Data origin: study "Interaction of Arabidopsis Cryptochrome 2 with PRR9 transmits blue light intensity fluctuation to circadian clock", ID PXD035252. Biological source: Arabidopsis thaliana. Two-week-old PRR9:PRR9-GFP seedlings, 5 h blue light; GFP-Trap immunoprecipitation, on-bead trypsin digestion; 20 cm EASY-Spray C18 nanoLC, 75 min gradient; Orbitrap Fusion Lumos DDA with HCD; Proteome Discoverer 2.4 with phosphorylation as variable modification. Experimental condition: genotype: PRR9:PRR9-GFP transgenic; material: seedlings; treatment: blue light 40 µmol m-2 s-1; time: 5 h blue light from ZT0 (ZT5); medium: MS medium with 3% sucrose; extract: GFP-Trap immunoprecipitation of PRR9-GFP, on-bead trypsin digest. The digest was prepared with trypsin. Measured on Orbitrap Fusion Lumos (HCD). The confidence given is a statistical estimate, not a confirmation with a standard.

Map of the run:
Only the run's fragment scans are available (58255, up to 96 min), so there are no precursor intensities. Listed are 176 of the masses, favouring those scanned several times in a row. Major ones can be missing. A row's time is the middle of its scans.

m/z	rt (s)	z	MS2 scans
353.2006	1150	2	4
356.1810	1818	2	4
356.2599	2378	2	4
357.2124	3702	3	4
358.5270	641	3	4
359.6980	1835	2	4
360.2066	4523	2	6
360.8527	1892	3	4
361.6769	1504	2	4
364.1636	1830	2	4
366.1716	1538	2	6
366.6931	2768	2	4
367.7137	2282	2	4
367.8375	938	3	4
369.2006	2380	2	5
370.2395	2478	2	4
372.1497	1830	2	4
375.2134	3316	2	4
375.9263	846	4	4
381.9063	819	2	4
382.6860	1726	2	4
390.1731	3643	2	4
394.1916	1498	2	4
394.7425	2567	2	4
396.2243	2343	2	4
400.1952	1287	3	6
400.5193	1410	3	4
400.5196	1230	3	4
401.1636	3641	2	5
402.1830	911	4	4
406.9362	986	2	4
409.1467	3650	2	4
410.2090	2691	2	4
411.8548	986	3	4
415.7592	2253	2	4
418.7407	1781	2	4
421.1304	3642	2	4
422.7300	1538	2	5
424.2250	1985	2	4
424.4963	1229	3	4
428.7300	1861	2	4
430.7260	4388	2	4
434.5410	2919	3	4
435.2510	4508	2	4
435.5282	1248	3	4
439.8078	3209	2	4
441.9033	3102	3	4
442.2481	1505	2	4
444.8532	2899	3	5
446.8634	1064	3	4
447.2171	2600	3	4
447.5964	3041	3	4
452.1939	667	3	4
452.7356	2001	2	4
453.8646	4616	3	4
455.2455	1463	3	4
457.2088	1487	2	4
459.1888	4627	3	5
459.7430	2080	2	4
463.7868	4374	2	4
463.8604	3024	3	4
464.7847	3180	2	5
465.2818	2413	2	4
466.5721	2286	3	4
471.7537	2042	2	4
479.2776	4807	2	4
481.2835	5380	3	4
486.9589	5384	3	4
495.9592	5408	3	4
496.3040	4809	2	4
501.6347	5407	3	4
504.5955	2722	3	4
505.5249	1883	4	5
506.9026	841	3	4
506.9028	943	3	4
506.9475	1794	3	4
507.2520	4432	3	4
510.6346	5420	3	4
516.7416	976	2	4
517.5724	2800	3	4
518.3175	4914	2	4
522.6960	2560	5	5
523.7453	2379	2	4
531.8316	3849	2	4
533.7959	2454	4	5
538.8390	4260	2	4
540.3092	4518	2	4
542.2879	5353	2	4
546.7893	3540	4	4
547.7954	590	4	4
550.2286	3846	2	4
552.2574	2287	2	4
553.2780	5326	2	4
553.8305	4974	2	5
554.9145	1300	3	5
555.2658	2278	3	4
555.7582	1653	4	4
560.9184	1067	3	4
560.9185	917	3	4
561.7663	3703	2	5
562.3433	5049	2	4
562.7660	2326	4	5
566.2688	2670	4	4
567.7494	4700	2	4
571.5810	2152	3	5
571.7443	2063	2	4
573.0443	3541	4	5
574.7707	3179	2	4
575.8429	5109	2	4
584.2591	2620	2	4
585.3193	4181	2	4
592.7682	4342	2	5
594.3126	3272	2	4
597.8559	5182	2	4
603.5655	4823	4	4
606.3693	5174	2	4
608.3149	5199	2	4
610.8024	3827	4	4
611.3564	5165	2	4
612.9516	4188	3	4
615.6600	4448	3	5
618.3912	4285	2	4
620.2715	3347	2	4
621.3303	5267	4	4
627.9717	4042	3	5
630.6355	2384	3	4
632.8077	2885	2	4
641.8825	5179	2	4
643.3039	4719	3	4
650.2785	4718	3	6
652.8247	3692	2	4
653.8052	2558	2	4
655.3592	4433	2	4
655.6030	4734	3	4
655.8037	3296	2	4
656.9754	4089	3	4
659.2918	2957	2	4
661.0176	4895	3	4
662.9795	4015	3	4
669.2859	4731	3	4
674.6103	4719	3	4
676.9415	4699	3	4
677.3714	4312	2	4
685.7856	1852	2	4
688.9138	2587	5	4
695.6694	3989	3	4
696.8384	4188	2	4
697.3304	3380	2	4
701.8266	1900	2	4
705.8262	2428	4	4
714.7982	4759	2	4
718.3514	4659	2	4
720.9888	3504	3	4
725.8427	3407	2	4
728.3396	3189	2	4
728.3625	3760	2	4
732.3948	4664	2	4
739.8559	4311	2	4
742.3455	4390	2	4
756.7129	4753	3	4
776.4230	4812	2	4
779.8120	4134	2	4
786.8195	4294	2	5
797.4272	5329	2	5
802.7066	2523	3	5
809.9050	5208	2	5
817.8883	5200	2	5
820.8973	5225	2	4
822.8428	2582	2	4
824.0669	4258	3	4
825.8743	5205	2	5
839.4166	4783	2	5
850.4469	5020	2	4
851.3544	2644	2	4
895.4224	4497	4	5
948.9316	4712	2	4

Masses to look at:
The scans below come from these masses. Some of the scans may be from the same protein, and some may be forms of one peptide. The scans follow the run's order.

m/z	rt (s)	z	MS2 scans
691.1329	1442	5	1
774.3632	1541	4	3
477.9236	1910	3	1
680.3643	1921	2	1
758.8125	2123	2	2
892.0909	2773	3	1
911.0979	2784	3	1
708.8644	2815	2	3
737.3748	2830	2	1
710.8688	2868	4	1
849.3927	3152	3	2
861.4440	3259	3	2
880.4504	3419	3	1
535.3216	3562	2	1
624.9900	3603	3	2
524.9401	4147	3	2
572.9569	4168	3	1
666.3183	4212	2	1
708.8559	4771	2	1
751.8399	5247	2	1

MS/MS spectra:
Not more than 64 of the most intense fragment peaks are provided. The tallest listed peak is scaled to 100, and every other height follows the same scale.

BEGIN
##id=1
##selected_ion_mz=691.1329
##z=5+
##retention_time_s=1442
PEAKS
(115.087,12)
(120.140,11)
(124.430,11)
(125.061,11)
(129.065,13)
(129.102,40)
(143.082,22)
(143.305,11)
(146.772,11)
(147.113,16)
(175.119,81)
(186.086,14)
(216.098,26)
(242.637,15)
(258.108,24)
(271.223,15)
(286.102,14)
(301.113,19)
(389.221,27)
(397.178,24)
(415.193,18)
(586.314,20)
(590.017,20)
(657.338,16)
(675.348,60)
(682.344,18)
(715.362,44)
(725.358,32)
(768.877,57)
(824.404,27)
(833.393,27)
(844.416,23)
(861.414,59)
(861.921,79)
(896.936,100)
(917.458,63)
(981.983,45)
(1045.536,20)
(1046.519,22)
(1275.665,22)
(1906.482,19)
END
Ion assignments: 147.11 -> y1 +K, 917.46 -> y8, 1045.54 -> y9 +K, 1275.67 -> y11 +TE, 725.36 -> y13 2+ +SS, 768.88 -> y14 2+ +S, 861.41 -> y16 2+ +GQ, 896.94 -> y17 2+ +A, 981.98 -> y19 2+ +GI, 1046.52 -> y20 2+ +E, 143.08 -> b2 +AA, 586.31 -> b6, 715.36 -> b7 +E, 129.10 -> y1-H2O, 824.40 -> y15-NH3 2+, 115.09 -> a2, 129.07 -> int(AG), 186.09 -> int(GQ), 216.10 -> int(SQ), 258.11 -> int(EAG), 301.11 -> int(NEG), 861.92 -> y16 2+ M+1
First choice: AASKEVEAGSQSTNEGIAGQSSSTEKPKEEESAK (prob. 90%)
Source protein: Two-component response regulator-like APRR9 (APRR9, Q8L500)

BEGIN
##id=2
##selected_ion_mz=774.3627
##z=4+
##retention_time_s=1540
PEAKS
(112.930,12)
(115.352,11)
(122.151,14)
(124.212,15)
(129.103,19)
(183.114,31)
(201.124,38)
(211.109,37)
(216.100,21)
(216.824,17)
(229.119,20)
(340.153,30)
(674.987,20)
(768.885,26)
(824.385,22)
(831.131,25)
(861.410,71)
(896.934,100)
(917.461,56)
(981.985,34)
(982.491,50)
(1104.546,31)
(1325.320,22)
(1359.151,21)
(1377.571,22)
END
Against scan 1, the neutral mass is about 357.21 Da lighter. Shared peaks include that scan's y8, y16 2+, y17 2+ and y19 2+.
Ion assignments: 917.46 -> y8, 861.41 -> y16 2+, 896.93 -> y17 2+ +A, 981.99 -> y19 2+ +GI, 229.12 -> b2 +EV, 129.10 -> y1-H2O, 824.39 -> y15-NH3 2+, 211.11 -> b2-H2O, 340.15 -> b3-H2O, 201.12 -> a2, 216.10 -> int(SQ), 982.49 -> y19 2+ M+1
First choice: EVEAGSQSTNEGIAGQSSSTEKPKEEESAK (prob. 60%)
Source protein: Two-component response regulator-like APRR9 (APRR9, Q8L500), if the peptide is right

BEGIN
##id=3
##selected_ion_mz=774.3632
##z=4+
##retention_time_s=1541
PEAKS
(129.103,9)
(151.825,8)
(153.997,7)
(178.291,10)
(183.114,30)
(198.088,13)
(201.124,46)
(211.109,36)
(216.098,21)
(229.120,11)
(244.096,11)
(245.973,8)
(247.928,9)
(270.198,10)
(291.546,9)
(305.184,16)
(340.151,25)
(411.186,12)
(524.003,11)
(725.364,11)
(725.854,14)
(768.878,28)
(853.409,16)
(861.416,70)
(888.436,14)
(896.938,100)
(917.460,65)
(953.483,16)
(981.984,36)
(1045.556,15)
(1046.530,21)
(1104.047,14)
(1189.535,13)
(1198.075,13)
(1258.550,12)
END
Relative to scan 1, this peptide measures about 357.20 Da lighter. The peaks in common include that scan's y8, y9, y13 2+, y14 2+, y16 2+, y17 2+ and y19 2+.
Ion assignments: 305.18 -> y3 +SAK, 917.46 -> y8, 1045.56 -> y9 +K, 725.36 -> y13 2+, 768.88 -> y14 2+ +S, 861.42 -> y16 2+ +GQ, 896.94 -> y17 2+ +A, 953.48 -> y18 2+ +I, 981.98 -> y19 2+ +G, 229.12 -> b2 +EV, 129.10 -> y1-H2O, 211.11 -> b2-H2O, 340.15 -> b3-H2O, 411.19 -> b4-H2O, 201.12 -> a2, 198.09 -> int(SQ-H2O), 216.10 -> int(SQ), 244.10 -> int(NE)
First choice: EVEAGSQSTNEGIAGQSSSTEKPKEEESAK (prob. 90%)
Source protein: Two-component response regulator-like APRR9 (APRR9, Q8L500)

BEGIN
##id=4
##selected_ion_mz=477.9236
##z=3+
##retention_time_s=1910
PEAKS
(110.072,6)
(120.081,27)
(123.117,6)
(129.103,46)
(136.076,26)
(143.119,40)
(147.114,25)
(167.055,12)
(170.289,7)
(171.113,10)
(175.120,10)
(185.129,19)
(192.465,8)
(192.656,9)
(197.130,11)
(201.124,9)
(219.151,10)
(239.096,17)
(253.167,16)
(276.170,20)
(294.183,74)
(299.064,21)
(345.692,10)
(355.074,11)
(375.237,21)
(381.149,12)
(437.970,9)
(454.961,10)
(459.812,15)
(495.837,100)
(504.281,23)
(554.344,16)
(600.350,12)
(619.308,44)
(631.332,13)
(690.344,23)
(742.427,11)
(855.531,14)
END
Ion assignments: 175.12 -> y1 +R, 276.17 -> y2 +T, 375.24 -> y3 +V, 504.28 -> y4 +E, 619.31 -> y5 +D, 690.34 -> y6 +A, 631.33 -> y11 2+, 171.11 -> b1 +[Carbamidomethyl]-I, 554.34 -> b4 +RVQ, 742.43 -> b6 +TS, 143.12 -> a1
First choice: [Carbamidomethyl]-IRVQTSADEVTR (prob. 80%)
Source protein: NADH dehydrogenase [ubiquinone] iron-sulfur protein 3 (NAD9, Q95748), if the peptide is right

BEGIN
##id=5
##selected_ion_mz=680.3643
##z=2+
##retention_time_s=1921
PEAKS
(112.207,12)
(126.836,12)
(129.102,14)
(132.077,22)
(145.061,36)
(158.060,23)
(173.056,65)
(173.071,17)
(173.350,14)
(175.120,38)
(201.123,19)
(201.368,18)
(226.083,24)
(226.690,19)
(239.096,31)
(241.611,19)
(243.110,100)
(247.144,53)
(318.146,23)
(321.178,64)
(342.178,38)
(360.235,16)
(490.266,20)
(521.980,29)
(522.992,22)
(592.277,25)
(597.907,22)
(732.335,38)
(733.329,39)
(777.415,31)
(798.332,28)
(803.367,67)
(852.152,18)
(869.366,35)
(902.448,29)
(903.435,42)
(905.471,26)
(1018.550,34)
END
Ion assignments: 490.27 -> y4, 777.42 -> y7 +STV, 905.47 -> y8 +Q, 1018.55 -> y9 +L, 243.11 -> b2 +NQ, 342.18 -> b3 +V, 129.10 -> y1-H2O, 226.08 -> b2-NH3
First choice: NQVLQSTVTNQK (prob. 90%)
Source protein: Two-component response regulator-like APRR9 (APRR9, Q8L500)

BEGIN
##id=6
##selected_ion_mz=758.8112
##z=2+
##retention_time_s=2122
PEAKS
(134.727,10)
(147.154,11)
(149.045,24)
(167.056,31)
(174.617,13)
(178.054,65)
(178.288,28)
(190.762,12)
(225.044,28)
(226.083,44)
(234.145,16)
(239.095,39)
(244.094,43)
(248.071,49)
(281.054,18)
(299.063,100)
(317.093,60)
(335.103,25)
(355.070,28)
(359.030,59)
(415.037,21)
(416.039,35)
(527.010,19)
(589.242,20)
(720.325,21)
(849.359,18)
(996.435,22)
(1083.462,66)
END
Ion assignments: 234.15 -> y2 +SK, 720.33 -> y6, 849.36 -> y7 +E, 996.44 -> y8 +F, 1083.46 -> y9 +S, 248.07 -> b2 +SC[Carbamidomethyl], 335.10 -> b3 +S, 589.24 -> y5-NH3, 317.09 -> b3-H2O
First choice: SC[Carbamidomethyl]SVSFENQDESK (prob. 99%)
Source protein: Two-component response regulator-like APRR9 (APRR9, Q8L500)

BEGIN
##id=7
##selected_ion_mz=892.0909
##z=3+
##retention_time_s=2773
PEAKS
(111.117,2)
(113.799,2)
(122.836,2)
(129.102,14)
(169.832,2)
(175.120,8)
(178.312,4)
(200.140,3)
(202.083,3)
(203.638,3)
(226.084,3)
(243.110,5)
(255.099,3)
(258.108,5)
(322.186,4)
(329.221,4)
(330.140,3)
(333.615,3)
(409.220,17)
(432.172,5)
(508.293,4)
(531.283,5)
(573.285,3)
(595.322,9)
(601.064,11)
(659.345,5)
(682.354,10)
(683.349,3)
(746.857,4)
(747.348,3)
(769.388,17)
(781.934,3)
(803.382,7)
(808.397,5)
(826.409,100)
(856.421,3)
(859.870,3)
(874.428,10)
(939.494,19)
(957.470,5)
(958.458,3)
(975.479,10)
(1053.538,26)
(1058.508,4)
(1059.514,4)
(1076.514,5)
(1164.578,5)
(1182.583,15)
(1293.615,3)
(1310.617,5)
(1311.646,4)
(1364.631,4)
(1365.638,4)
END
Ion assignments: 175.12 -> y1 +R, 322.19 -> y2 +F, 409.22 -> y3 +S, 508.29 -> y4 +V, 595.32 -> y5 +S, 682.35 -> y6 +S, 769.39 -> y7 +S, 826.41 -> y8 +G, 939.49 -> y9 +I, 1053.54 -> y10 +N, 1182.58 -> y11 +E, 1310.62 -> y12 +Q, 329.22 -> b3 +KVT, 531.28 -> b5 +SD, 659.35 -> b6 +Q, 803.38 -> b8 +GS, 874.43 -> b9 +A, 975.48 -> b10 +T, 1076.51 -> b11 +T, 1364.63 -> b14 +SSN, 746.86 -> b15 2+ +Q, 808.40 -> y8-H2O, 1164.58 -> y11-H2O, 1293.62 -> y12-NH3, 747.35 -> y14-H2O 2+, 856.42 -> b9-H2O, 957.47 -> b10-H2O, 958.46 -> b10-NH3, 1058.51 -> b11-H2O, 1059.51 -> b11-NH3, 573.29 -> b12-H2O 2+, 859.87 -> b17-NH3 2+, 202.08 -> int(SN), 243.11 -> int(NQ), 258.11 -> int(QE), 330.14 -> int(SNQ), 432.17 -> int(TSDQ), 1365.64 -> b14 M+1
First choice: KVTSDQGSATTSSNQENIGSSSVSFR (prob. 99%)
Source protein: Two-component response regulator-like APRR9 (APRR9, Q8L500)

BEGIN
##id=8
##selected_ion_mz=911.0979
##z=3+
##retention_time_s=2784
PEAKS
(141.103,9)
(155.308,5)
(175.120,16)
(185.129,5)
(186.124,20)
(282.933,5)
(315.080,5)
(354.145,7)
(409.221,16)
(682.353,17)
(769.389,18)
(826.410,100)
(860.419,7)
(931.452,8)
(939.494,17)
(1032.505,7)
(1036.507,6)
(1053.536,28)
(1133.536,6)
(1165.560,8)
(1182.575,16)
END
Relative to scan 7, this peptide measures about 57.02 Da heavier. Shared peaks include that scan's y1, y3, y6, y7, y8, y9, y10 and y11. Shifted by that mass: that scan's b8 to 860.42, b9 to 931.45, b10 to 1032.51, b11 to 1133.54.
Ion assignments: 175.12 -> y1 +R, 409.22 -> y3 +SF, 682.35 -> y6 +SSV, 769.39 -> y7 +S, 826.41 -> y8 +G, 939.49 -> y9 +I, 1053.54 -> y10 +N, 1182.58 -> y11 +E, 186.12 -> b1 +[Carbamidomethyl]-K, 860.42 -> b8, 931.45 -> b9 +A, 1032.51 -> b10 +T, 1133.54 -> b11 +T, 1036.51 -> y10-NH3, 1165.56 -> y11-NH3
First choice: [Carbamidomethyl]-KVTSDQGSATTSSNQENIGSSSVSFR (prob. 90%)
Source protein: Two-component response regulator-like APRR9 (APRR9, Q8L500)

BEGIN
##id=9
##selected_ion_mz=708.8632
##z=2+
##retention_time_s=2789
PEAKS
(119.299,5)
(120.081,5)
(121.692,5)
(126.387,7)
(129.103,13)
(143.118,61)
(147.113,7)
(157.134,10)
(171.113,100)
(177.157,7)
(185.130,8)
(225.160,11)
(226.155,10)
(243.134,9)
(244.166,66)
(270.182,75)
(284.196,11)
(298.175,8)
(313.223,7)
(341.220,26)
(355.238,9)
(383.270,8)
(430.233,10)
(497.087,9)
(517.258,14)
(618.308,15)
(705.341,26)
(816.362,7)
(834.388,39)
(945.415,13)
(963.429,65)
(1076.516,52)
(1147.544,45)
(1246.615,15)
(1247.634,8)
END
Ion assignments: 147.11 -> y1 +K, 244.17 -> y2 +P, 430.23 -> y4 +GE, 517.26 -> y5 +S, 618.31 -> y6 +T, 705.34 -> y7 +S, 834.39 -> y8 +E, 963.43 -> y9 +E, 1076.52 -> y10 +L, 1147.54 -> y11 +A, 1246.62 -> y12 +V, 171.11 -> b2 +AV, 270.18 -> b3 +V, 341.22 -> b4 +A, 129.10 -> y1-H2O, 226.16 -> y2-H2O, 816.36 -> y8-H2O, 945.42 -> y9-H2O, 143.12 -> a2, 313.22 -> a4, 157.13 -> int(AL-CO), 185.13 -> int(AL), 243.13 -> int(LE), 284.20 -> int(VAL)
First choice: AVVALEESTSGEPK (prob. 99%)
Source protein: Two-component response regulator-like APRR9 (APRR9, Q8L500)

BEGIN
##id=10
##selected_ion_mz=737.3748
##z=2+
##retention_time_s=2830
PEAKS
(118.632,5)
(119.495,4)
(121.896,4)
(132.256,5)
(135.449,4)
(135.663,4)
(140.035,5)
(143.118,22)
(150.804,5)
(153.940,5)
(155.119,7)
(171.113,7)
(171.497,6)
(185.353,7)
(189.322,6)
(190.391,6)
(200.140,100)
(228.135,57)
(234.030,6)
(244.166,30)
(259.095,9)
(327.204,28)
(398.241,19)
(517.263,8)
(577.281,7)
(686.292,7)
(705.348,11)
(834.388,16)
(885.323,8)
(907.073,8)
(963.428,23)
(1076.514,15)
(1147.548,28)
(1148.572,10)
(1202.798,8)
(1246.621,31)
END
Against scan 9, the neutral mass is about 57.02 Da heavier. Recurring here: that scan's y2, y5, y7, y8, y9, y10, y11 and y12. Moved by the same mass: that scan's b2 to 228.14, b3 to 327.20, b4 to 398.24.
Ion assignments: 244.17 -> y2 +PK, 517.26 -> y5 +SGE, 705.35 -> y7 +ST, 834.39 -> y8 +E, 963.43 -> y9 +E, 1076.51 -> y10 +L, 1147.55 -> y11 +A, 1246.62 -> y12 +V, 228.14 -> b2 +[Carbamidomethyl]-AV, 327.20 -> b3 +V, 398.24 -> b4 +A, 200.14 -> a2, 143.12 -> int(VA-CO), 171.11 -> int(VA), 259.10 -> int(EE)
First choice: [Carbamidomethyl]-AVVALEESTSGEPK (prob. 65%)
Source protein: Two-component response regulator-like APRR9 (APRR9, Q8L500), if the peptide is right

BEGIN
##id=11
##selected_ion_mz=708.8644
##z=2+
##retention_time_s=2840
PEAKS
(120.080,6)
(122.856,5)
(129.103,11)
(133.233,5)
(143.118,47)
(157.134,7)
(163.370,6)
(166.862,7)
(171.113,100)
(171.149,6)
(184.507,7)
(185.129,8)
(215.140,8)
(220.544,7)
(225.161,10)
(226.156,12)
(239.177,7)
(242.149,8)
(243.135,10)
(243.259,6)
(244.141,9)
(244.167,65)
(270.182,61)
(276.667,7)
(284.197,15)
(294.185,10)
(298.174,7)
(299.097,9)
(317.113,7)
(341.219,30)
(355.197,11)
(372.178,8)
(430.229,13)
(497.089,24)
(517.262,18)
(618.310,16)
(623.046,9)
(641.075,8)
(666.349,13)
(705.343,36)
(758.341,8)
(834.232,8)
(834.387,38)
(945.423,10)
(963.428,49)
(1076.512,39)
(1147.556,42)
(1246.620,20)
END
Same precursor as scan 9. Shared peaks include that scan's y5, y6, y7, y8, y9, y10, y11 and y12.
Ion assignments: 244.17 -> y2 +PK, 430.23 -> y4 +GE, 517.26 -> y5 +S, 618.31 -> y6 +T, 705.34 -> y7 +S, 834.39 -> y8 +E, 963.43 -> y9 +E, 1076.51 -> y10 +L, 1147.56 -> y11 +A, 1246.62 -> y12 +V, 171.11 -> b2 +AV, 270.18 -> b3 +V, 341.22 -> b4 +A, 129.10 -> y1-H2O, 226.16 -> y2-H2O, 355.20 -> y3-H2O, 945.42 -> y9-H2O, 143.12 -> a2, 157.13 -> int(AL-CO), 185.13 -> int(AL), 215.14 -> int(LE-CO), 243.14 -> int(LE), 284.20 -> int(VAL), 372.18 -> int(LEE)
First choice: AVVALEESTSGEPK (prob. 99%)
Source protein: Two-component response regulator-like APRR9 (APRR9, Q8L500)

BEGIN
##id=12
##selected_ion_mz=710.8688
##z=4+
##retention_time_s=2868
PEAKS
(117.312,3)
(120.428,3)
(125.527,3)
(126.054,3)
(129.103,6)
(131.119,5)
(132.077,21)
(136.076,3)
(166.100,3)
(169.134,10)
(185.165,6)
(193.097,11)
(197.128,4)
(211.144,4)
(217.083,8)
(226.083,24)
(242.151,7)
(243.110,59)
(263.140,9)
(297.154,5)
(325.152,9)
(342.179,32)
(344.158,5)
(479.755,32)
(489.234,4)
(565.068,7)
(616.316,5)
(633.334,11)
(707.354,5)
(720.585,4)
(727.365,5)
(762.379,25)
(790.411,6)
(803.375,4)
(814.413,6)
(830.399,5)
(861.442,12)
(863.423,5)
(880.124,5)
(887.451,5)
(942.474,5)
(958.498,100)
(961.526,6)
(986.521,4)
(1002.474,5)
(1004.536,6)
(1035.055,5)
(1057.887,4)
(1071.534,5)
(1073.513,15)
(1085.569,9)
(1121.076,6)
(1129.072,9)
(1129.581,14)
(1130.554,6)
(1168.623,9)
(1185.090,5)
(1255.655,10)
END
Ion assignments: 633.33 -> y5, 762.38 -> y6 +E, 861.44 -> y7 +V, 958.50 -> y8 +P, 479.76 -> y8 2+, 1168.62 -> y10 +PI, 1255.66 -> y11 +S, 1035.06 -> y18 2+, 1129.07 -> y20 2+ +ST, 243.11 -> b2 +NQ, 342.18 -> b3 +V, 1085.57 -> b10, 129.10 -> y1-H2O, 616.32 -> y5-NH3, 226.08 -> b2-NH3, 325.15 -> b3-NH3, 169.13 -> int(PV-CO), 197.13 -> int(PV), 211.14 -> int(PI), 217.08 -> int(ES), 242.15 -> int(LQ), 344.16 -> int(TNQ), 1129.58 -> y20 2+ M+1
First choice: NQVLQSTVTNQKQDSPIPVESNREK at M+1 (prob. 85%)
Source protein: Two-component response regulator-like APRR9 (APRR9, Q8L500)

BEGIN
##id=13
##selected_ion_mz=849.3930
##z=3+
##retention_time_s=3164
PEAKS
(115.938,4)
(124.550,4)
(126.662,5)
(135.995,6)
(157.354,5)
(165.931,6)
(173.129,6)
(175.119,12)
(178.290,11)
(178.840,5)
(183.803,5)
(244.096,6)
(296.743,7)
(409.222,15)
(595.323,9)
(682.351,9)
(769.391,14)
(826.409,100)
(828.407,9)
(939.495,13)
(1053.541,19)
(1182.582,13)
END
Against scan 7, this peptide measures about 128.09 Da lighter. The peaks in common include that scan's y3, y5, y6, y7, y8, y9, y10 and y11.
Ion assignments: 175.12 -> y1 +R, 409.22 -> y3 +SF, 595.32 -> y5 +SV, 682.35 -> y6 +S, 769.39 -> y7 +S, 826.41 -> y8 +G, 939.50 -> y9 +I, 1053.54 -> y10 +N, 1182.58 -> y11 +E, 173.13 -> a2, 244.10 -> int(DQ)
First choice: VTSDQGSATTSSNQENIGSSSVSFR (prob. 90%)
Source protein: Two-component response regulator-like APRR9 (APRR9, Q8L500)

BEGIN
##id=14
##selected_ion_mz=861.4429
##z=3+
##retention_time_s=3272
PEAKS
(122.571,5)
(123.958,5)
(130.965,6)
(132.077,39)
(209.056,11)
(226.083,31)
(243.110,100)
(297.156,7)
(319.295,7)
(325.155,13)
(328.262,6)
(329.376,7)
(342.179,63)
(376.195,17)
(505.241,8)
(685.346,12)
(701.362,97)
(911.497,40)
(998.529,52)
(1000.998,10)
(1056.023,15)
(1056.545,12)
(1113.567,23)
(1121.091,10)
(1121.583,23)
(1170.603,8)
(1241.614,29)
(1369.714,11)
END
Ion assignments: 376.20 -> y3 +SNR, 505.24 -> y4 +E, 701.36 -> y6 +PV, 911.50 -> y8 +PI, 998.53 -> y9 +S, 1113.57 -> y10 +D, 1241.61 -> y11 +Q, 1369.71 -> y12 +K, 1121.09 -> y20 2+, 1170.60 -> y21 2+ +V, 243.11 -> b2 +NQ, 342.18 -> b3 +V, 1056.02 -> y19-NH3 2+, 226.08 -> b2-NH3, 325.16 -> b3-NH3
First choice: NQVLQSTVTNQKQDSPIPVESNR (prob. 90%)
Source protein: Two-component response regulator-like APRR9 (APRR9, Q8L500)

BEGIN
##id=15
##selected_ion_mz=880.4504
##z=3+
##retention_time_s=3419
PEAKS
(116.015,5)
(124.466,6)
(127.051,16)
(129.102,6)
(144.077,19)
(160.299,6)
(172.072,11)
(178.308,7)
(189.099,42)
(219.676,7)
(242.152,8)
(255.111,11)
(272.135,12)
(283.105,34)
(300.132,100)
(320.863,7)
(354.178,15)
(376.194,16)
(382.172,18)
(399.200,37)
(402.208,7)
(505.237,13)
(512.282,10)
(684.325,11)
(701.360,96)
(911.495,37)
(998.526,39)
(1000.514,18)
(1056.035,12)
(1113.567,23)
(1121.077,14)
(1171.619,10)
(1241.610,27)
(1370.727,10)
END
Relative to scan 14, this peptide measures about 57.02 Da heavier. Recurring here: that scan's y3, y4, y6, y8, y9, y10, y11 and y20 2+. Moved by the same mass: scan 14's b2 to 300.13, b3 to 399.20.
Ion assignments: 376.19 -> y3 +SNR, 505.24 -> y4 +E, 701.36 -> y6 +PV, 911.50 -> y8 +PI, 998.53 -> y9 +S, 1113.57 -> y10 +D, 1241.61 -> y11 +Q, 1000.51 -> y18 2+, 1121.08 -> y20 2+ +LQ, 172.07 -> b1 +[Carbamidomethyl]-N, 300.13 -> b2 +Q, 399.20 -> b3 +V, 512.28 -> b4 +L, 684.33 -> y6-NH3, 1056.04 -> y19-NH3 2+, 283.11 -> b2-NH3, 382.17 -> b3-NH3, 144.08 -> a1, 272.14 -> a2, 242.15 -> int(LQ)
First choice: [Carbamidomethyl]-NQVLQSTVTNQKQDSPIPVESNR (prob. 80%)
Source protein: Two-component response regulator-like APRR9 (APRR9, Q8L500), if the peptide is right

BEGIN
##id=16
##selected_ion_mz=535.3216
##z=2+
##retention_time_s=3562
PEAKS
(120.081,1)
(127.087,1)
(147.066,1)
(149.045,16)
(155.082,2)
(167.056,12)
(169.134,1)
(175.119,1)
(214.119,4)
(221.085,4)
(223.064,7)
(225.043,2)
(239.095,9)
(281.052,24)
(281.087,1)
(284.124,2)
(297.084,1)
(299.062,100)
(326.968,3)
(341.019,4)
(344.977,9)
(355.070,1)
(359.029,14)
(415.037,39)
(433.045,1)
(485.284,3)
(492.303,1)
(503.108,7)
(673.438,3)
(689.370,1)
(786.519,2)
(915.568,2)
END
Ion assignments: 175.12 -> y1 +R, 673.44 -> y6, 786.52 -> y7 +L, 915.57 -> y8 +E, 155.08 -> b2 +GP, 284.12 -> b3 +E, 127.09 -> a2
First choice: GPELGLSLKR (prob. 65%)
Source protein: Two-component response regulator-like APRR9 (APRR9, Q8L500), if the peptide is right

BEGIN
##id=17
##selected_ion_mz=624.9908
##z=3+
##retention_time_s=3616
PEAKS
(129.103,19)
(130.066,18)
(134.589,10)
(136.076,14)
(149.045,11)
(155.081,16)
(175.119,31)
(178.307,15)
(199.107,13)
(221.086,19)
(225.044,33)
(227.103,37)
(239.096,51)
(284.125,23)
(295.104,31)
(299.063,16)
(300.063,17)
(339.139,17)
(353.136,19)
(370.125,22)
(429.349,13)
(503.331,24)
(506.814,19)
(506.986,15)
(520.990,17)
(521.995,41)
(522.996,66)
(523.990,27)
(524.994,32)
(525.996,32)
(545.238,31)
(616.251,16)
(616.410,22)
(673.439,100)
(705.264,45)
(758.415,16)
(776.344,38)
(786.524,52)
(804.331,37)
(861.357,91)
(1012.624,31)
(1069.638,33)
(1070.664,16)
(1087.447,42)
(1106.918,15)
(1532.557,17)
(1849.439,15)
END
Ion assignments: 175.12 -> y1 +R, 503.33 -> y4 +SLK, 616.41 -> y5 +L, 673.44 -> y6 +G, 786.52 -> y7 +L, 1012.62 -> y9 +PE, 506.81 -> y9 2+, 1069.64 -> y10 +G, 545.24 -> b4, 705.26 -> b5 +C[Carbamidomethyl], 353.14 -> b5 2+, 804.33 -> b6 +V, 861.36 -> b7 +G, 1087.45 -> b9 +PE, 776.34 -> a6, 155.08 -> int(GP), 199.11 -> int(PE-CO), 227.10 -> int(PE), 284.13 -> int(GPE)
First choice: [Carbamidomethyl]-SRDEC[Carbamidomethyl]VGPELGLSLKR (prob. 65%)
Source protein: Two-component response regulator-like APRR9 (APRR9, Q8L500), if the peptide is right

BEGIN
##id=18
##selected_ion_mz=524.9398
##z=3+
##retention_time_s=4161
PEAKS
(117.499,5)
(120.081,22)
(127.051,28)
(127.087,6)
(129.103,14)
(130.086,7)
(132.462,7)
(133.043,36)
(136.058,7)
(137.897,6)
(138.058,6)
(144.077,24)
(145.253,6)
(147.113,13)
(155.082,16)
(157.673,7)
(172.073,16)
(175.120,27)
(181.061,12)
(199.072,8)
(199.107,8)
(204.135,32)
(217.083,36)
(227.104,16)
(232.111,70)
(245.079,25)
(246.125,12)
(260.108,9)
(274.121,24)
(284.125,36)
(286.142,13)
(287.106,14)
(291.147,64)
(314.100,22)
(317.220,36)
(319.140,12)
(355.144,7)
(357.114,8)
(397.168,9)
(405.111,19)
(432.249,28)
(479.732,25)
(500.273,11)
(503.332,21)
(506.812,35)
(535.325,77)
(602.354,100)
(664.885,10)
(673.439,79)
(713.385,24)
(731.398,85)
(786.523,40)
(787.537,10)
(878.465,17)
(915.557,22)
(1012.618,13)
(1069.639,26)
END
Ion assignments: 175.12 -> y1 +R, 503.33 -> y4 +SLK, 673.44 -> y6 +GL, 786.52 -> y7 +L, 915.56 -> y8 +E, 1012.62 -> y9 +P, 506.81 -> y9 2+, 1069.64 -> y10 +G, 535.33 -> y10 2+, 245.08 -> b2 +DE, 405.11 -> b3 +C[Carbamidomethyl], 217.08 -> a2, 284.13 -> int(GPE), 133.04 -> C(cam) immonium
First choice: DEC[Carbamidomethyl]VGPELGLSLKR (prob. 99%)
Source protein: Two-component response regulator-like APRR9 (APRR9, Q8L500)

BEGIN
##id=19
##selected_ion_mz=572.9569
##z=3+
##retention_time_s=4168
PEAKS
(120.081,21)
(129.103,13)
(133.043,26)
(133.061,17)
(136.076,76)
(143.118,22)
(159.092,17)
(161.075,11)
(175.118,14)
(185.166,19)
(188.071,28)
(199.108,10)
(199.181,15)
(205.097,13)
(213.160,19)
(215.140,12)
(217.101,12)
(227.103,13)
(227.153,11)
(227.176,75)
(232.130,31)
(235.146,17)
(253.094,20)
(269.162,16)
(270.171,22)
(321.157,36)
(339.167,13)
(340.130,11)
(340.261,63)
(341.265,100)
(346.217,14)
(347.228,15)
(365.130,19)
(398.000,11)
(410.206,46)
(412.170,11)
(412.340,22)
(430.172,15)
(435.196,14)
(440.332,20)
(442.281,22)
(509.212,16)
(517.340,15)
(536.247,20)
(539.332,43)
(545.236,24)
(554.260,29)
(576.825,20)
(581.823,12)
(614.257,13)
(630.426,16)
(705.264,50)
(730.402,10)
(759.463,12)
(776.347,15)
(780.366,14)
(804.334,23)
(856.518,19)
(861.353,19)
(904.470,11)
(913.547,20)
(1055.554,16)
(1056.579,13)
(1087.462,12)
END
Ion assignments: 347.23 -> y3 +SLK, 517.34 -> y5 +GL, 630.43 -> y6 +L, 759.46 -> y7 +E, 856.52 -> y8 +P, 913.55 -> y9 +G, 545.24 -> b4, 705.26 -> b5 +C[Carbamidomethyl], 804.33 -> b6 +V, 861.35 -> b7 +G, 1087.46 -> b9 +PE, 129.10 -> y1-H2O, 133.04 -> C(cam) immonium
First choice: [Carbamidomethyl]-SRDEC[Carbamidomethyl]VGPELGLSLK (prob. 50%); else SRDE[Carbamidomethyl]C[Carbamidomethyl]VGPELGLSLK (prob. 10%); else SRD[Carbamidomethyl]EC[Carbamidomethyl]VGPELGLSLK (prob. 5%)
The doubt is over which residue is modified.
Source protein: Two-component response regulator-like APRR9 (APRR9, Q8L500), if the peptide is right

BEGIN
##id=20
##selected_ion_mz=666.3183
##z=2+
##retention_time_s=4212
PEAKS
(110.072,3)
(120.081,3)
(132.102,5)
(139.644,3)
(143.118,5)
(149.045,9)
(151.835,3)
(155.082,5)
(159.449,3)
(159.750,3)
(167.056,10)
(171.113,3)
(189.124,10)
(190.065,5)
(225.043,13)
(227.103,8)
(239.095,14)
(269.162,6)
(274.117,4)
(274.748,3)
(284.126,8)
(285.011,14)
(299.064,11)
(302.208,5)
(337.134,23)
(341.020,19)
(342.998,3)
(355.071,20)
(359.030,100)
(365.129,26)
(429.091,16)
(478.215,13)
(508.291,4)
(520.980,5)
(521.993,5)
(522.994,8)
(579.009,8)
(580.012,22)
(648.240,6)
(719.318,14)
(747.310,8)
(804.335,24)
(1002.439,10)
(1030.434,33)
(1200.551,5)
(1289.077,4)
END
Ion assignments: 132.10 -> y1 +L, 189.12 -> y2 +G, 302.21 -> y3 +L, 648.24 -> b5, 747.31 -> b6 +V, 804.34 -> b7 +G, 1030.43 -> b9 +PE, 1200.55 -> b11 +LG, 171.11 -> y2-H2O, 719.32 -> a6, 1002.44 -> a9
First choice: SRDEC[Carbamidomethyl]VGPELGL (prob. 99%)
Source protein: Two-component response regulator-like APRR9 (APRR9, Q8L500)

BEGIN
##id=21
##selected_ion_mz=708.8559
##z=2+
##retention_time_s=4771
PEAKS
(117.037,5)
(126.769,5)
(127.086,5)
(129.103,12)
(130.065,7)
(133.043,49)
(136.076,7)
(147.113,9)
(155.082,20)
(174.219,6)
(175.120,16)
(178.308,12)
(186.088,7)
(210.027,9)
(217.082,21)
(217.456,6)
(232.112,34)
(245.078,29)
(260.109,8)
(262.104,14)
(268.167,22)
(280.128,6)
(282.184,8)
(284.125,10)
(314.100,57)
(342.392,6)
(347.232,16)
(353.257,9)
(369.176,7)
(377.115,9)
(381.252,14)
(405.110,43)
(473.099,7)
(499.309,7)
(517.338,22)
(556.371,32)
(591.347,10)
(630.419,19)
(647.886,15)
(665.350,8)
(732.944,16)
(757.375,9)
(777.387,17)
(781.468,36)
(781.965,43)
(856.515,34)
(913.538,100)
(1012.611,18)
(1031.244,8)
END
Compared with scan 18, the neutral mass is about 156.10 Da lighter. Shared peaks include that scan's b2 and b3. Shifted by that mass: scan 18's y4 to 347.23 (y3 here), y6 to 517.34 (y5 here), y7 to 630.42 (y6 here), y9 to 856.52 (y8 here), y10 to 913.54 (y9 here).
Ion assignments: 147.11 -> y1 +K, 347.23 -> y3 +SL, 517.34 -> y5 +GL, 630.42 -> y6 +L, 856.52 -> y8 +PE, 913.54 -> y9 +G, 1012.61 -> y10 +V, 245.08 -> b2 +DE, 405.11 -> b3 +C[Carbamidomethyl], 129.10 -> y1-H2O, 217.08 -> a2, 377.12 -> a3, 284.13 -> int(GPE), 133.04 -> C(cam) immonium
First choice: DEC[Carbamidomethyl]VGPELGLSLK (prob. 99%)
Source protein: Two-component response regulator-like APRR9 (APRR9, Q8L500)

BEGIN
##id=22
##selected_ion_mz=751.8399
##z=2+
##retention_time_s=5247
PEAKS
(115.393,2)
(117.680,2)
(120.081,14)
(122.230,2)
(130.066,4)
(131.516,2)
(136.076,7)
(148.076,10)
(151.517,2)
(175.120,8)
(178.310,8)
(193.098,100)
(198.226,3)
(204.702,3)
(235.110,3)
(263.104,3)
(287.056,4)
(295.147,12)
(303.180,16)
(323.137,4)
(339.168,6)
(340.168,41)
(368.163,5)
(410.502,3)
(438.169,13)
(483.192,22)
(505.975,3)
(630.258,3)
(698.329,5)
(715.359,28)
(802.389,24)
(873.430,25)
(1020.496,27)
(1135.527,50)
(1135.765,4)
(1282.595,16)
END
Ion assignments: 175.12 -> y1 +R, 303.18 -> y2 +Q, 715.36 -> y5 +PWE, 802.39 -> y6 +S, 873.43 -> y7 +A, 1020.50 -> y8 +F, 1135.53 -> y9 +D, 1282.60 -> y10 +F, 368.16 -> b2 +[Carbamidomethyl]-YF, 483.19 -> b3 +D, 630.26 -> b4 +F, 698.33 -> y5-NH3, 193.10 -> a1, 340.17 -> a2, 235.11 -> int(FD-CO), 263.10 -> int(FD), 120.08 -> F immonium, 136.08 -> Y immonium
First choice: [Carbamidomethyl]-YFDFASPWEQR (prob. 80%)
Source protein: NADH dehydrogenase [ubiquinone] iron-sulfur protein 3 (NAD9, Q95748), if the peptide is right

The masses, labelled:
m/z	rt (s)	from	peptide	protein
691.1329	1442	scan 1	AASKEVEAGSQSTNEGIAGQSSSTEKPKEEESAK	APRR9
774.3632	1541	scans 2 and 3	EVEAGSQSTNEGIAGQSSSTEKPKEEESAK	APRR9
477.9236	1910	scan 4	[Carbamidomethyl]-IRVQTSADEVTR (uncertain)	NAD9, if the peptide is right
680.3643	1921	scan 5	NQVLQSTVTNQK	APRR9
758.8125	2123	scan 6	SC[Carbamidomethyl]SVSFENQDESK	APRR9
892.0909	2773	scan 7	KVTSDQGSATTSSNQENIGSSSVSFR	APRR9
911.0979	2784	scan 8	[Carbamidomethyl]-KVTSDQGSATTSSNQENIGSSSVSFR	APRR9
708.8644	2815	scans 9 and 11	AVVALEESTSGEPK	APRR9
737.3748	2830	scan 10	[Carbamidomethyl]-AVVALEESTSGEPK (uncertain)	APRR9, if the peptide is right
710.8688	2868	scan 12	NQVLQSTVTNQKQDSPIPVESNREK at M+1	APRR9
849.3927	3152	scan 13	VTSDQGSATTSSNQENIGSSSVSFR	APRR9
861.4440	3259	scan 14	NQVLQSTVTNQKQDSPIPVESNR	APRR9
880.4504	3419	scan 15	[Carbamidomethyl]-NQVLQSTVTNQKQDSPIPVESNR (uncertain)	APRR9, if the peptide is right
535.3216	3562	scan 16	GPELGLSLKR (uncertain)	APRR9, if the peptide is right
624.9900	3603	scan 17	[Carbamidomethyl]-SRDEC[Carbamidomethyl]VGPELGLSLKR (uncertain)	APRR9, if the peptide is right
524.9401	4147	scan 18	DEC[Carbamidomethyl]VGPELGLSLKR	APRR9
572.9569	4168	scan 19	[Carbamidomethyl]-SRDEC[Carbamidomethyl]VGPELGLSLK (only a guess)	APRR9, if the peptide is right
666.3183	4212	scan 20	SRDEC[Carbamidomethyl]VGPELGL	APRR9
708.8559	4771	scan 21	DEC[Carbamidomethyl]VGPELGLSLK	APRR9
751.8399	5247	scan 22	[Carbamidomethyl]-YFDFASPWEQR (uncertain)	NAD9, if the peptide is right

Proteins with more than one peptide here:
- Scans 1, 3, 5, 6, 7, 8, 9, 11, 12, 13, 14, 18, 20 and 21: 12 peptides of Two-component response regulator-like APRR9 (APRR9, Q8L500). These scans cover residues 249-277, 301-314 and 325-409 of its 468 residues. Scans 2, 10, 15, 16, 17 and 19 may belong here too.